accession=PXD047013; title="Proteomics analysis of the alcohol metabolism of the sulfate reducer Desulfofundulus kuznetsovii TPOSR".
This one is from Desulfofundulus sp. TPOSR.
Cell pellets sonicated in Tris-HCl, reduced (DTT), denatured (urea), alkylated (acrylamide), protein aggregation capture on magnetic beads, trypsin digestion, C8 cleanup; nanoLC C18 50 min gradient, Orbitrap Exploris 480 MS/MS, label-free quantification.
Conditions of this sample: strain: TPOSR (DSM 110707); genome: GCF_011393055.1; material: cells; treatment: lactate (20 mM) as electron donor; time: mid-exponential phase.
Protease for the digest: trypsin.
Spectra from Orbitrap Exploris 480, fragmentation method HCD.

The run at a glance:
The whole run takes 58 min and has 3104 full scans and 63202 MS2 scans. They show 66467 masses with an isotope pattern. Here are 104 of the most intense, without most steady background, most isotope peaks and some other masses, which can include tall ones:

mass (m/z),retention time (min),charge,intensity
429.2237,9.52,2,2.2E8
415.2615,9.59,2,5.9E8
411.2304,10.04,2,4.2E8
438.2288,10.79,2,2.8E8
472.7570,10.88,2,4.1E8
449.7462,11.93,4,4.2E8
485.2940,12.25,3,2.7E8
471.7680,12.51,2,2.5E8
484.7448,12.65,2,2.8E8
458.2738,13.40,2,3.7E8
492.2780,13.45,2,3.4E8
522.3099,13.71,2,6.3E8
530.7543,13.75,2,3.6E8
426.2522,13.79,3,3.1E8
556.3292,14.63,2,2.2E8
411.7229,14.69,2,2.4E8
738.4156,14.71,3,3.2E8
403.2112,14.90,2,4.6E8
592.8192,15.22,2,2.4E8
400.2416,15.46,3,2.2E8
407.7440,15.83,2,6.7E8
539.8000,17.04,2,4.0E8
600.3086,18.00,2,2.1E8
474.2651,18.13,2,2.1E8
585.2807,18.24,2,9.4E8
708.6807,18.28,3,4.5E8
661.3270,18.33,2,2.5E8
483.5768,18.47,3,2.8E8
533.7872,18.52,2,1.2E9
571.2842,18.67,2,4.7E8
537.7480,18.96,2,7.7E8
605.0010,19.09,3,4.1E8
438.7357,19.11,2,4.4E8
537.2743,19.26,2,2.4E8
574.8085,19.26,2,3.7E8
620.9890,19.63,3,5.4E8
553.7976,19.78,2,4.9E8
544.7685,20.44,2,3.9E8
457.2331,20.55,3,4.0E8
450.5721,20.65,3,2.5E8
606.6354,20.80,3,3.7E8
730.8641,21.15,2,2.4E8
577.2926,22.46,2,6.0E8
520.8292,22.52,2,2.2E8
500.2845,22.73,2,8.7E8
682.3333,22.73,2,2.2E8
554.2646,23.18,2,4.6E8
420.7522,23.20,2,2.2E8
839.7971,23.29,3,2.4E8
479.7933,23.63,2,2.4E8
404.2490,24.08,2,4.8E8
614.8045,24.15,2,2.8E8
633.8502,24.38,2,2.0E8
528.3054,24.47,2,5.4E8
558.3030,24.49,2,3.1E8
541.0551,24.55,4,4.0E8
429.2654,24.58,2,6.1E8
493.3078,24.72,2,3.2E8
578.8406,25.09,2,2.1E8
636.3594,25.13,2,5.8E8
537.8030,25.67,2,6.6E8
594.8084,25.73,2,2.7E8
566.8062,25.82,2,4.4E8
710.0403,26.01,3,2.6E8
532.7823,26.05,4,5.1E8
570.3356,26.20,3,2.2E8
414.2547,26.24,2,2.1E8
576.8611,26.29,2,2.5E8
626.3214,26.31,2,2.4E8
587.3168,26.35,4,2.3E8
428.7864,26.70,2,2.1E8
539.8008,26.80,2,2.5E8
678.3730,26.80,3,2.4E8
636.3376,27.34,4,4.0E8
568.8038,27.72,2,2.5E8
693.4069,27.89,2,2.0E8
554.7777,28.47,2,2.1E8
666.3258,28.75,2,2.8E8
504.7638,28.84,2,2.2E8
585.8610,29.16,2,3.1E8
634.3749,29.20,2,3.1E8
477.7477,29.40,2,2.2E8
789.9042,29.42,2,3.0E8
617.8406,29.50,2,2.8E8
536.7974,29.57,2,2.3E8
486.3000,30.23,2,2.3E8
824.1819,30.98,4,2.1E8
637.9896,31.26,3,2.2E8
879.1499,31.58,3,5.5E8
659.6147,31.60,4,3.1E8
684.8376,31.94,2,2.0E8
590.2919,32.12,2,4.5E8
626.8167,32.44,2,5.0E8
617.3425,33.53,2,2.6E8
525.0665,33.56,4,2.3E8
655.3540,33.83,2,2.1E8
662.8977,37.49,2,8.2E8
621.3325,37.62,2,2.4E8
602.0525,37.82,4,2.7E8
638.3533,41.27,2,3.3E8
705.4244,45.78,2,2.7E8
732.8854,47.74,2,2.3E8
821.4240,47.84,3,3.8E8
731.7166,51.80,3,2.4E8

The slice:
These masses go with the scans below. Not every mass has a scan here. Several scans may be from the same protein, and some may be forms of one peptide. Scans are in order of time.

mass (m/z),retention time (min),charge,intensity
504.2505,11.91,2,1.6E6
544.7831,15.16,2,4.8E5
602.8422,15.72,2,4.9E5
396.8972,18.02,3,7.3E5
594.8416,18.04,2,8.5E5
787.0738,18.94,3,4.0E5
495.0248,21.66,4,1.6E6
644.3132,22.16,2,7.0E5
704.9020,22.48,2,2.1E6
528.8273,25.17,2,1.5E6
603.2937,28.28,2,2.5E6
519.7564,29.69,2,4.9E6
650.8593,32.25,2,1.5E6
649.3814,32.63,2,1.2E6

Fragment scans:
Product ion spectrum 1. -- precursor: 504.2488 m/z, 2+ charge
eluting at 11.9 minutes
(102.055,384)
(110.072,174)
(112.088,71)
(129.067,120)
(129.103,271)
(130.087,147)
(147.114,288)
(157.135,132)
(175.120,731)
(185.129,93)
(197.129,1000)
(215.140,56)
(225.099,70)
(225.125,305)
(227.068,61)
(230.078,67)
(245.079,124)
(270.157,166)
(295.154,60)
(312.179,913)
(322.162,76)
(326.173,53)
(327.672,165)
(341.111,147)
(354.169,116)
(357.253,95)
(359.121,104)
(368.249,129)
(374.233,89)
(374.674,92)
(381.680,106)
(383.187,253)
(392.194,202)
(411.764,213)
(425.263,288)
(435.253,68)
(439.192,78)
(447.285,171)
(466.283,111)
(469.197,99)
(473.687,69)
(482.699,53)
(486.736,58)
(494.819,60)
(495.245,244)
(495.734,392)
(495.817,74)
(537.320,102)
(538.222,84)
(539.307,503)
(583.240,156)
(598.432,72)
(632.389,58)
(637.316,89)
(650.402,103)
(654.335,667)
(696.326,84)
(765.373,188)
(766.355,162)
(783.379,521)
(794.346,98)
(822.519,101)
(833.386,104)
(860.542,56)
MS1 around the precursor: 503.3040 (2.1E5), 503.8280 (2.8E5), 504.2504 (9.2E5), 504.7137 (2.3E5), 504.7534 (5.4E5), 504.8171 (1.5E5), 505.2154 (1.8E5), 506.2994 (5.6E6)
Peptide: [Glu->pyro-Glu]-EIEDNIHR, probability 75%
Source protein: Phosphoglucomutase (SAMN02745219_02185, A0A1M6I1P1, Desulfofundulus thermosubterraneus), if the peptide is right
Ions assigned: 102.055 (imm. E), 110.072 (imm. H), 112.088 (imm. R-NH3), 175.120 (y1), 197.129 (a2), 225.125 (b2), 227.068 (internal-ED-H2O), 230.078 (internal-DN), 245.079 (internal-ED), 270.157 (y4^2+), 295.154 (y2-NH3), 312.179 (y2), 326.173 (a3), 327.672 (y5^2+), 341.111 (internal-EDN-H2O), 354.169 (b3), 359.121 (internal-EDN), 383.187 (y6-H2O^2+), 392.194 (y6^2+), 425.263 (y3), 469.197 (b4), 495.245 (precursor-H2O^2+), 495.734 (precursor-NH3^2+), 539.307 (y4), 583.240 (b5), 637.316 (y5-NH3), 654.335 (y5), 696.326 (b6), 765.373 (y6-H2O), 766.355 (y6-NH3), 783.379 (y6), 833.386 (b7)

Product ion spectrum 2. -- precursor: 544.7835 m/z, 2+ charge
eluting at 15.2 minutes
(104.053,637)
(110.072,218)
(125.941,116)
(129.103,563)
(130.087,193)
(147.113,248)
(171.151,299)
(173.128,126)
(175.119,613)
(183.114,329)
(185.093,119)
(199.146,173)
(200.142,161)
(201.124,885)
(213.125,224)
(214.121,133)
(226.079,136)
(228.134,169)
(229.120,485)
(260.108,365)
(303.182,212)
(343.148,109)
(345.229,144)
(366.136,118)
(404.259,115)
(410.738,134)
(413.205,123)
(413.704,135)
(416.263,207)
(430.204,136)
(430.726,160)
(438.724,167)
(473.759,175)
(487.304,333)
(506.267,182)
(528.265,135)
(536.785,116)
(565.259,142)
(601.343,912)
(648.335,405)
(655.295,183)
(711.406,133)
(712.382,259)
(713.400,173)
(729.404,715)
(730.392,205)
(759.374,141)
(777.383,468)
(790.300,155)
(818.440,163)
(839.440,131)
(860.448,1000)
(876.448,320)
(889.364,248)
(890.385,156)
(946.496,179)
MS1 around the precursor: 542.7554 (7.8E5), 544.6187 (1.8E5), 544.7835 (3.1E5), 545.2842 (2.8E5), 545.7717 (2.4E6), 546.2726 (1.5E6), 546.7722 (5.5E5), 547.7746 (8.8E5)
Peptide: EVMQNAIQR, probability 99%
Source protein: Stage V sporulation protein AD (SAMN02745219_01982, A0A1M6HDS1, Desulfofundulus thermosubterraneus)
Ions assigned: 104.053 (imm. M), 175.119 (y1), 201.124 (a2), 229.120 (b2), 260.108 (internal-MQ), 303.182 (y2), 416.263 (y3), 430.726 (y7^2+), 487.304 (y4), 601.343 (y5), 655.295 (b6-H2O), 712.382 (y6-NH3), 729.404 (y6), 860.448 (y7)

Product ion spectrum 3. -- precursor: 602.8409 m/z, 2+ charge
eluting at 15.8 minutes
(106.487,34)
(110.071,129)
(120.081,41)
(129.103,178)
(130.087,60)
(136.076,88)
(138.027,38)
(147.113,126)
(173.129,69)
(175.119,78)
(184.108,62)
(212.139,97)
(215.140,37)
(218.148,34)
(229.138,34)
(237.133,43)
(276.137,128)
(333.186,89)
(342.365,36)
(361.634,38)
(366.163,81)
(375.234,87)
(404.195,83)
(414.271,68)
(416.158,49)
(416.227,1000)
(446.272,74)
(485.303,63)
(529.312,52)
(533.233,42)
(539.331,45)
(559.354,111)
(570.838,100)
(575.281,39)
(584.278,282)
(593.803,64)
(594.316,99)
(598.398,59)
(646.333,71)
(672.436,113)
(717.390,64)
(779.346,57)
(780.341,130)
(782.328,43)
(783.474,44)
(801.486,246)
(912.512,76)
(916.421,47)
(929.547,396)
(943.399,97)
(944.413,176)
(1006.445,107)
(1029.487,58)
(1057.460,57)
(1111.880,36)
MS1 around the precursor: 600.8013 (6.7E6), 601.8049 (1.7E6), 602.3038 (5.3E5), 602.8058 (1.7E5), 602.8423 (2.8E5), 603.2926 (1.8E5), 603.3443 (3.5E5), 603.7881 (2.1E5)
Peptide: M[Oxidation]KQEIIIGTR, probability 99%
Source protein: Porphobilinogen deaminase (hemC, A0A1M6L738, Desulfofundulus thermosubterraneus)
Ions assigned: 175.119 (y1), 212.139 (b2-CH4SO), 276.137 (b2), 333.186 (y3), 404.195 (b3), 446.272 (y4), 529.312 (y9^2+), 533.233 (b4), 559.354 (y5), 570.838 (precursor-CH4SO^2+), 594.316 (precursor-NH3^2+), 646.333 (b5), 672.436 (y6), 783.474 (y7-H2O), 801.486 (y7), 912.512 (y8-NH3), 929.547 (y8)

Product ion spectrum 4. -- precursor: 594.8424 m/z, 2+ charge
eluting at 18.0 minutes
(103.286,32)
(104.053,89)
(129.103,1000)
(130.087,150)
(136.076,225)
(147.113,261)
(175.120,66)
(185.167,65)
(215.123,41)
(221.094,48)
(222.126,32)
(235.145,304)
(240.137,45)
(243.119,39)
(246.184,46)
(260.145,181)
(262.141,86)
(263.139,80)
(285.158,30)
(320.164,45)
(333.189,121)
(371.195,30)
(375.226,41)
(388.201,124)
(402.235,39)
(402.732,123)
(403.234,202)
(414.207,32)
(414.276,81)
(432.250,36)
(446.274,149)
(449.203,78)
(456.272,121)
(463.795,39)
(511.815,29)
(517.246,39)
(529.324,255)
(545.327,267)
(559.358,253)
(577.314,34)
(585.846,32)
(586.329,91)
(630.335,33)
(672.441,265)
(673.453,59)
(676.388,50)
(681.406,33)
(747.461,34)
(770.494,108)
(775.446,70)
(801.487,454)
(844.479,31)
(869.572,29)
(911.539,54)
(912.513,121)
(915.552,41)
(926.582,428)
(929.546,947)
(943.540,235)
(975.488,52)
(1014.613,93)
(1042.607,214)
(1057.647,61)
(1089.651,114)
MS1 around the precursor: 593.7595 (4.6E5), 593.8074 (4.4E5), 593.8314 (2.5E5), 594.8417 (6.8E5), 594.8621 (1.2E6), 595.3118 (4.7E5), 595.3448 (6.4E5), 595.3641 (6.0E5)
Relative to scan 3, the neutral mass is about 16.00 Da lighter. Recurring here: scan 3's y1, y3, y4, y5, y6, y7, y8 and y9^2+. Shifted by that mass: scan 3's b2 to 260.145, b3 to 388.201, b4 to 517.246, b5 to 630.335.
Peptide: MKQEIIIGTR, probability 99%
Source protein: Porphobilinogen deaminase (hemC, A0A1M6L738, Desulfofundulus thermosubterraneus)
Ions assigned: 104.053 (imm. M), 175.120 (y1), 243.119 (b2-NH3), 260.145 (b2), 333.189 (y3), 371.195 (internal-QEI), 388.201 (b3), 446.274 (y4), 456.272 (y8-H2O^2+), 517.246 (b4), 529.324 (y9^2+), 559.358 (y5), 585.846 (precursor-H2O^2+), 586.329 (precursor-NH3^2+), 630.335 (b5), 672.441 (y6), 801.487 (y7), 911.539 (y8-H2O), 912.513 (y8-NH3), 929.546 (y8), 1057.647 (y9)
Further peaks fit a co-eluting peptide: VYGVTRVPAVK, charge 2, m/z 594.86; its peaks: 147.113 (y1), 246.184 (y2), 263.139 (b2), 320.164 (b3), 414.276 (y4), 770.494 (y7), 775.446 (b7), 926.582 (y9), 943.540 (b9), 1042.607 (b10), 1089.651 (y10)

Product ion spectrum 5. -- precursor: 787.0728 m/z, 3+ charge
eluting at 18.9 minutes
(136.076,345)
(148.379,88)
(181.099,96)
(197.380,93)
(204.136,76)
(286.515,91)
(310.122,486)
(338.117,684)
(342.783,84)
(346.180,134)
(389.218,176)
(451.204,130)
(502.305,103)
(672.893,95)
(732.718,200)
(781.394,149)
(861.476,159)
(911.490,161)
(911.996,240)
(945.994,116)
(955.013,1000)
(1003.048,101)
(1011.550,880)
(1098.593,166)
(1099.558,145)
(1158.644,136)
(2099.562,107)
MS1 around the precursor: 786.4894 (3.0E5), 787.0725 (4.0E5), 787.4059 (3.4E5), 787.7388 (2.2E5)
Peptide: no reliable match

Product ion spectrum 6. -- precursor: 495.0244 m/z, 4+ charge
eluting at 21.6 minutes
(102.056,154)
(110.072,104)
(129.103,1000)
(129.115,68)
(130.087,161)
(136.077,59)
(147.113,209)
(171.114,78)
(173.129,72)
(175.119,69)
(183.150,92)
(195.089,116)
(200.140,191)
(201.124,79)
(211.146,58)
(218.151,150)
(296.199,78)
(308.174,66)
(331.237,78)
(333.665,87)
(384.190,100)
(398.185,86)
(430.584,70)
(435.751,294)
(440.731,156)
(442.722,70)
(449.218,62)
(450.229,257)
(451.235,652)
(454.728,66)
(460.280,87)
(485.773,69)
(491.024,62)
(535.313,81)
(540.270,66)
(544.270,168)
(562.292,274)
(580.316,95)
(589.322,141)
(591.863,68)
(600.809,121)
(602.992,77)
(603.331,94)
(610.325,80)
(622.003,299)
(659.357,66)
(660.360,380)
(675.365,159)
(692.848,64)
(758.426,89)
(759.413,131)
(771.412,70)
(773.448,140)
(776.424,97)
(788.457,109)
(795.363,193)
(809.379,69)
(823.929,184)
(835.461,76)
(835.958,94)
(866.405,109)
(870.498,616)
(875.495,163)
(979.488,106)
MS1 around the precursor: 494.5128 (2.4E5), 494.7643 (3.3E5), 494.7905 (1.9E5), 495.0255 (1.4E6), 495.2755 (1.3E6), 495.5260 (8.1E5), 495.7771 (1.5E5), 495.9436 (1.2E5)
Peptide: LGHKDDEIAKPLAEELAK, probability 99%
Source protein: Prenylated flavin chaperone LpdD-like domain-containing protein (SAMN02745219_02513, A0A1M6J5A0, Desulfofundulus thermosubterraneus)
Ions assigned: 102.056 (imm. E), 110.072 (imm. H), 129.103 (y1-H2O), 130.087 (y1-NH3), 147.113 (y1), 171.114 (b2), 183.150 (internal-PL-CO), 195.089 (internal-GH), 200.140 (y2-H2O), 201.124 (y2-NH3), 211.146 (internal-PL), 218.151 (y2), 308.174 (b3), 331.237 (y3), 333.665 (b6^2+), 398.185 (b7^2+), 435.751 (y8^2+), 454.728 (b8^2+), 460.280 (y4), 535.313 (y10^2+), 540.270 (internal-PLAEE), 589.322 (y5), 591.863 (y11^2+), 602.992 (y16^3+), 603.331 (y16^3+ M+1), 622.003 (y17^3+), 659.357 (b12^2+), 660.360 (y6), 759.413 (b14^2+), 771.412 (y14^2+), 773.448 (y7), 795.363 (b7), 823.929 (b15^2+), 835.461 (y15^2+), 835.958 (y15^2+ M+1), 870.498 (y8), 979.488 (b9)

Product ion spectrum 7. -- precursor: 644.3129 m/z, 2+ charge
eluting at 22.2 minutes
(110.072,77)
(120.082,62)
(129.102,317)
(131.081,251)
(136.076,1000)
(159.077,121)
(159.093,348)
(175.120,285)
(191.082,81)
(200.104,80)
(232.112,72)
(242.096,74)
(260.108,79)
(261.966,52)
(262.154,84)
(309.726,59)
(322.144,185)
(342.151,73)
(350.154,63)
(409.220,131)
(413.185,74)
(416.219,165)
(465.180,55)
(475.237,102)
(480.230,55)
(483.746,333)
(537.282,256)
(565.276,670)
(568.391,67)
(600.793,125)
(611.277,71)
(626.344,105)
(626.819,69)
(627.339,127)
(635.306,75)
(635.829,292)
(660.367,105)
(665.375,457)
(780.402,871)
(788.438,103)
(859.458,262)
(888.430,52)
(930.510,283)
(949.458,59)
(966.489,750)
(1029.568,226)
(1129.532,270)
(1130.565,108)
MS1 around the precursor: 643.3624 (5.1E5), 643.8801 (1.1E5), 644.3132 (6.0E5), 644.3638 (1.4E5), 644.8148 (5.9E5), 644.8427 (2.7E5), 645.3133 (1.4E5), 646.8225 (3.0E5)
Peptide: SAYWDKQFSR, probability 99%
Source protein: 4Fe-4S dicluster domain-containing protein (SAMN02745219_00917, A0A1M6DHE3, Desulfofundulus thermosubterraneus)
Ions assigned: 120.082 (imm. F), 131.081 (a2), 136.076 (imm. Y), 159.077 (b2), 159.093 (imm. W), 175.120 (y1), 262.154 (y2), 322.144 (b3), 350.154 (internal-YW), 409.220 (y3), 465.180 (internal-YWD), 475.237 (y7-NH3^2+), 483.746 (y7^2+), 537.282 (y4), 565.276 (y8^2+), 600.793 (y9^2+), 635.306 (precursor-H2O^2+), 665.375 (y5), 780.402 (y6), 949.458 (y7-NH3), 966.489 (y7), 1129.532 (y8)

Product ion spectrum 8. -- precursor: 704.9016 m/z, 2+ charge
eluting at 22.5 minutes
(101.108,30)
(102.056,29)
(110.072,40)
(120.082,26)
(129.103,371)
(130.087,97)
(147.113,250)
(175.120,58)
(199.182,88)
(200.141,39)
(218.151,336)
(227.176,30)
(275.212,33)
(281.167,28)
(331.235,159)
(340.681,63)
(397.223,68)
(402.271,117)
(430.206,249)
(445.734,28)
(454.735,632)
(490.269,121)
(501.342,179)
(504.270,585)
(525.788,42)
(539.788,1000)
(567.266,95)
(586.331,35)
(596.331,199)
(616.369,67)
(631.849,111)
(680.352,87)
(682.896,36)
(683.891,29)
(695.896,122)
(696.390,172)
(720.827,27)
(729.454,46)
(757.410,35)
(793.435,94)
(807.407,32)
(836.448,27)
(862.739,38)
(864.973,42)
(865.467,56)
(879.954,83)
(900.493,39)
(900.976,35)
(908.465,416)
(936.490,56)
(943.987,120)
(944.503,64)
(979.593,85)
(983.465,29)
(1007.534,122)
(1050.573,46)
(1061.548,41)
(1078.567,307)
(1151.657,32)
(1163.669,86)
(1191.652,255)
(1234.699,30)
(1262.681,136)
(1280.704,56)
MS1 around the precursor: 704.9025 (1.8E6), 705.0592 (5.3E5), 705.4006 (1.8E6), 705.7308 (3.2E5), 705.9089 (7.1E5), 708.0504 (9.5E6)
Peptide: TRGDHILDVALAK, probability 98%
Source protein: Porphobilinogen deaminase (hemC, A0A1M6L738, Desulfofundulus thermosubterraneus)
Ions assigned: 101.108 (imm. K), 110.072 (imm. H), 129.103 (y1-H2O), 130.087 (y1-NH3), 147.113 (y1), 199.182 (internal-IL-CO), 200.141 (y2-H2O), 218.151 (y2), 227.176 (internal-IL), 331.235 (y3), 340.681 (b6^2+), 397.223 (b7^2+), 402.271 (y4), 430.206 (b4), 445.734 (b8-H2O^2+), 454.735 (b8^2+), 501.342 (y5), 504.270 (b9^2+), 539.788 (b10^2+), 567.266 (b5), 596.331 (b11^2+), 616.369 (y6), 631.849 (b12^2+), 680.352 (b6), 695.896 (precursor-H2O^2+), 696.390 (precursor-NH3^2+), 729.454 (y7), 793.435 (b7), 908.465 (b8), 979.593 (y9), 1007.534 (b9), 1050.573 (a10), 1061.548 (b10-NH3), 1078.567 (b10), 1151.657 (y11), 1191.652 (b11), 1234.699 (a12), 1262.681 (b12)

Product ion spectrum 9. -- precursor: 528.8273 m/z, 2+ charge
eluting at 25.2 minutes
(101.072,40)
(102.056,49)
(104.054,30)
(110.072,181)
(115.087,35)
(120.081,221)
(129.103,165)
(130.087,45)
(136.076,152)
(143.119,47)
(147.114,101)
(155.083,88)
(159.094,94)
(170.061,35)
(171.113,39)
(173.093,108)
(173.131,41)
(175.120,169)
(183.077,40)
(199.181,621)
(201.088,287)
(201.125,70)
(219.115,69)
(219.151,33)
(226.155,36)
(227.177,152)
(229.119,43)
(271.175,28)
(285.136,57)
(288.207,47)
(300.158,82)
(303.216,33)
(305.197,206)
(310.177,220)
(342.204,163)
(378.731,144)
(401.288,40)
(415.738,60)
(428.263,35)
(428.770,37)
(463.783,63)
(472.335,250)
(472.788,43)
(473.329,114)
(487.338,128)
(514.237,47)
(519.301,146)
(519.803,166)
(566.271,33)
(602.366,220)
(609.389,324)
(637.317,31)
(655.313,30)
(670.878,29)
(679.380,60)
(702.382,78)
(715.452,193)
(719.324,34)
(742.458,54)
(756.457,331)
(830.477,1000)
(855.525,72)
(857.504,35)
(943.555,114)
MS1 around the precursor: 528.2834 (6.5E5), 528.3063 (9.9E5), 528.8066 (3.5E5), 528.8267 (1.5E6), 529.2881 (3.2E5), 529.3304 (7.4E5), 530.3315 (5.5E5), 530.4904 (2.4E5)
Peptide: LIDLDAIRK, probability 99%
Source protein: Phosphoglucomutase (SAMN02745219_02185, A0A1M6I1P1, Desulfofundulus thermosubterraneus)
Ions assigned: 129.103 (y1-H2O), 130.087 (y1-NH3), 147.114 (y1), 199.181 (a2), 227.177 (b2), 303.216 (y2), 342.204 (b3), 415.738 (y7^2+), 487.338 (y4), 602.366 (y5), 715.452 (y6), 830.477 (y7), 943.555 (y8)
Further peaks fit a co-eluting peptide: EAVFHAILR, charge 2, m/z 528.31; its peaks: 175.120 (y1), 201.088 (b2), 288.207 (y2), 300.158 (b3), 401.288 (y3), 609.389 (y5), 756.457 (y6), 855.525 (y7)

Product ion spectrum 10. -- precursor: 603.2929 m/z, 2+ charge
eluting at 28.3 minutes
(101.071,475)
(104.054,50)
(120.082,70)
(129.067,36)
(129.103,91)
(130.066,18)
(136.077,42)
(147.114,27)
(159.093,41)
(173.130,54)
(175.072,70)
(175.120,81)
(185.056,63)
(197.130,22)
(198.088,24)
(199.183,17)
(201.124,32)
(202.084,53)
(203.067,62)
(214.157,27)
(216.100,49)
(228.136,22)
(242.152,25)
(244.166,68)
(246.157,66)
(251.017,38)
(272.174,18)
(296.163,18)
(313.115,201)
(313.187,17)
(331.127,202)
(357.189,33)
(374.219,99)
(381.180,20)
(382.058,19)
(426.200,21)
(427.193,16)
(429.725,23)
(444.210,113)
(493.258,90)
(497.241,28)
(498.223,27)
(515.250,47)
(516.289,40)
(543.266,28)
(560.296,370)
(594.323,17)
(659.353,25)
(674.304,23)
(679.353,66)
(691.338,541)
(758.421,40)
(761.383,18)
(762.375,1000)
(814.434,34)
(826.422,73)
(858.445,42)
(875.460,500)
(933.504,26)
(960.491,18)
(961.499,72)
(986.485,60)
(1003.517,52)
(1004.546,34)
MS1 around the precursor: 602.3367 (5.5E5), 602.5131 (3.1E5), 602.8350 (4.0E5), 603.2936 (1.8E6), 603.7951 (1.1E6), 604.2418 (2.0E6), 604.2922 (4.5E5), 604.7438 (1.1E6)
Peptide: DSQLAMWQAR, probability 99%
Source protein: Porphobilinogen deaminase (hemC, A0A1M6L738, Desulfofundulus thermosubterraneus)
Ions assigned: 101.071 (imm. Q), 104.054 (imm. M), 159.093 (imm. W), 175.072 (a2), 175.120 (y1), 185.056 (b2-H2O), 198.088 (internal-SQ-H2O), 203.067 (b2), 214.157 (internal-QL-CO), 216.100 (internal-SQ), 242.152 (internal-QL), 246.157 (y2), 313.115 (b3-H2O), 313.187 (internal-QLA), 331.127 (b3), 357.189 (y3-NH3), 374.219 (y3), 426.200 (b4-H2O), 444.210 (b4), 497.241 (b5-H2O), 498.223 (b5-NH3), 515.250 (b5), 543.266 (y4-NH3), 560.296 (y4), 691.338 (y5), 762.375 (y6), 875.460 (y7), 986.485 (y8-NH3), 1003.517 (y8)

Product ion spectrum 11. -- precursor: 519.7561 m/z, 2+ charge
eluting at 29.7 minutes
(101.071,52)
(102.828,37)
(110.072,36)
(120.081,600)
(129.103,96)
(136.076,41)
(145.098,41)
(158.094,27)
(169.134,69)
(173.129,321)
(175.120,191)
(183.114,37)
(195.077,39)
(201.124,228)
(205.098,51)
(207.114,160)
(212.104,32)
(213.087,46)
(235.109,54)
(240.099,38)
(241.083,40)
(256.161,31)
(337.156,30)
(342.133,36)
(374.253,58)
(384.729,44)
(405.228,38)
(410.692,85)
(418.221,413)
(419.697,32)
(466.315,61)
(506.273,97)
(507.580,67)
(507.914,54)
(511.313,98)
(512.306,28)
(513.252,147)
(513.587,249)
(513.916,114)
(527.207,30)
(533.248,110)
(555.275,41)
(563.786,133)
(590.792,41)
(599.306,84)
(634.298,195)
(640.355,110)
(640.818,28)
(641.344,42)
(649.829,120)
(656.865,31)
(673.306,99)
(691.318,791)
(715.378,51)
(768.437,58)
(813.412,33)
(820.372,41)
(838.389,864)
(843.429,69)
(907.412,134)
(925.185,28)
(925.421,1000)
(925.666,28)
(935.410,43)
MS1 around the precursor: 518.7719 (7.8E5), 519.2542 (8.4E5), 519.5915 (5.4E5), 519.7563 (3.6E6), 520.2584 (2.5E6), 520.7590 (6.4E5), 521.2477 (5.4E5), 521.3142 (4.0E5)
Peptide: ISFGTDGWR, probability 99%
Source protein: Phosphoglucomutase (SAMN02745219_02185, A0A1M6I1P1, Desulfofundulus thermosubterraneus)
Ions assigned: 120.081 (imm. F), 158.094 (y1-NH3), 173.129 (a2), 175.120 (y1), 183.114 (b2-H2O), 201.124 (b2), 205.098 (internal-FG), 207.114 (internal-SF-CO), 235.109 (internal-SF), 337.156 (y6-H2O^2+), 410.692 (y7-H2O^2+), 418.221 (y3), 419.697 (y7^2+), 533.248 (y4), 634.298 (y5), 673.306 (y6-H2O), 691.318 (y6), 820.372 (y7-H2O), 838.389 (y7), 907.412 (y8-H2O), 925.421 (y8)

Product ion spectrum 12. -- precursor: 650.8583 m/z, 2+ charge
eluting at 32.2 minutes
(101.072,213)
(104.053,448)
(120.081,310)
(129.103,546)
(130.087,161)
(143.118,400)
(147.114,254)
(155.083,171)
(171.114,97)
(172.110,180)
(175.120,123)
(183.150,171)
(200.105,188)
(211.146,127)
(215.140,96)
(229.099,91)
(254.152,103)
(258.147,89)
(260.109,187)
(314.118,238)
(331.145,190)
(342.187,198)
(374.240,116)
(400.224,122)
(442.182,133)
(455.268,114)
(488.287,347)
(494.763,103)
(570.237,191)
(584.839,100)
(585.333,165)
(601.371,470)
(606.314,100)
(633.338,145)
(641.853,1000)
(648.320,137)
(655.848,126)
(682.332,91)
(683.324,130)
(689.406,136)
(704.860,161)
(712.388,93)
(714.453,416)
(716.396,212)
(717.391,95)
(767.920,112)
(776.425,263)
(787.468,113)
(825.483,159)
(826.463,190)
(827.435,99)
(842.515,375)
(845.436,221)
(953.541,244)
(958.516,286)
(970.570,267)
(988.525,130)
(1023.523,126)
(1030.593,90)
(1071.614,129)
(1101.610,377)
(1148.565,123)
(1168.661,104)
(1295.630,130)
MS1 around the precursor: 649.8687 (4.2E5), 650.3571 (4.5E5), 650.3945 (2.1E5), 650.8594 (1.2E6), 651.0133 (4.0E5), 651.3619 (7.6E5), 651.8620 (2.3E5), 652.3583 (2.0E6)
Peptide: QAMQQLLNNLK, probability 99%
Source protein: Prenylated flavin chaperone LpdD-like domain-containing protein (SAMN02745219_02513, A0A1M6J5A0, Desulfofundulus thermosubterraneus)
Ions assigned: 101.072 (a1), 104.053 (imm. M), 129.103 (y1-H2O), 130.087 (y1-NH3), 147.114 (y1), 172.110 (a2), 200.105 (b2), 260.109 (internal-MQ), 314.118 (b3-NH3), 331.145 (b3), 374.240 (y3), 442.182 (b4-NH3), 488.287 (y4), 570.237 (b5-NH3), 601.371 (y5), 641.853 (precursor-H2O^2+), 682.332 (b6-H2O), 683.324 (b6-NH3), 714.453 (y6), 825.483 (y7-NH3), 842.515 (y7), 953.541 (y8-NH3), 970.570 (y8), 1023.523 (b9-H2O), 1101.610 (y9)

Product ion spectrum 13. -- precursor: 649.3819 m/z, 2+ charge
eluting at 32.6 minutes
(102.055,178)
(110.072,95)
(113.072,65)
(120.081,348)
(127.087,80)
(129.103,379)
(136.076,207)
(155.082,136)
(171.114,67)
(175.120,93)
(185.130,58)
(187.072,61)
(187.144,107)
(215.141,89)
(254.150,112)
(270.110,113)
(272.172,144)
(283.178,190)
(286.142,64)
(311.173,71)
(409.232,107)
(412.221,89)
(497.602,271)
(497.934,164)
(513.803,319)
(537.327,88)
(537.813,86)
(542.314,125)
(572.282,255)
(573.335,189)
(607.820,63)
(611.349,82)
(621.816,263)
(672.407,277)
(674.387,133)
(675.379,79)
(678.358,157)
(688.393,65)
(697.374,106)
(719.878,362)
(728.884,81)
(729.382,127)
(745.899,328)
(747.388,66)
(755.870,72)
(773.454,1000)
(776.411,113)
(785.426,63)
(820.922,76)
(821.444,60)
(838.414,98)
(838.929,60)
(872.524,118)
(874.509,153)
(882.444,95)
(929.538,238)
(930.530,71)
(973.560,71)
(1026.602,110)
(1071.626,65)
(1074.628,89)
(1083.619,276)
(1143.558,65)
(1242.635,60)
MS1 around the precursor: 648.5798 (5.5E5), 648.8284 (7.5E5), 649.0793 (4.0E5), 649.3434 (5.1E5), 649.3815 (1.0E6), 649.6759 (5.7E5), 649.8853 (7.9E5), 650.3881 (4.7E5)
Peptide: LTGPGVTVADVLR, probability 99%
Source protein: 2-keto-4-pentenoate hydratase (GFC01_10175, A0A6N7IRE6, Desulfofundulus thermobenzoicus)
Ions assigned: 175.120 (y1), 187.144 (a2), 215.141 (b2), 254.150 (b3-H2O), 286.142 (internal-VAD), 311.173 (internal-GPGV), 513.803 (y10^2+), 542.314 (y11^2+), 573.335 (y5), 672.407 (y6), 773.454 (y7), 872.524 (y8), 929.538 (y9), 1026.602 (y10), 1083.619 (y11)

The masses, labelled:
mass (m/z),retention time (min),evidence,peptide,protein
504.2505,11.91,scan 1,[Glu->pyro-Glu]-EIEDNIHR (uncertain),"Phosphoglucomutase (A0A1M6I1P1), if the peptide is right"
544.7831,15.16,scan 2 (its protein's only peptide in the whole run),EVMQNAIQR,Stage V sporulation protein AD (A0A1M6HDS1) (rests on one peptide)
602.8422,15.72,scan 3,M[Oxidation]KQEIIIGTR,hemC
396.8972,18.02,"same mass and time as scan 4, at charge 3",MKQEIIIGTR,hemC
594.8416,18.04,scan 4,MKQEIIIGTR,hemC
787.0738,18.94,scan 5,not assigned,-
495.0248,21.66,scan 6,LGHKDDEIAKPLAEELAK,Prenylated flavin chaperone LpdD-like domain-containing protein (A0A1M6J5A0)
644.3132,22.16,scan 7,SAYWDKQFSR,4Fe-4S dicluster domain-containing protein (A0A1M6DHE3)
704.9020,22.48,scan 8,TRGDHILDVALAK,hemC
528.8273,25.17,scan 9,LIDLDAIRK,Phosphoglucomutase (A0A1M6I1P1)
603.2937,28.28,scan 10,DSQLAMWQAR,hemC
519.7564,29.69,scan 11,ISFGTDGWR,Phosphoglucomutase (A0A1M6I1P1)
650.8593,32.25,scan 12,QAMQQLLNNLK,Prenylated flavin chaperone LpdD-like domain-containing protein (A0A1M6J5A0)
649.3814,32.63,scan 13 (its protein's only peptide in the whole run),LTGPGVTVADVLR,2-keto-4-pentenoate hydratase (A0A6N7IRE6) (rests on one peptide)

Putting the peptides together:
- Scans 3, 4, 8 and 10: 3 peptides of Porphobilinogen deaminase (hemC, A0A1M6L738, Desulfofundulus thermosubterraneus). These scans cover residues 1-20 and 42-54 of its 312 residues.
- Scans 6 and 12: 2 peptides of Prenylated flavin chaperone LpdD-like domain-containing protein (SAMN02745219_02513, A0A1M6J5A0, Desulfofundulus thermosubterraneus). These scans cover residues 67-84 and 115-125 of its 135 residues.
- Scans 9 and 11: 2 peptides of Phosphoglucomutase (SAMN02745219_02185, A0A1M6I1P1, Desulfofundulus thermosubterraneus). These scans cover residues 5-13 and 172-180 of its 472 residues. Scan 1 may belong here too.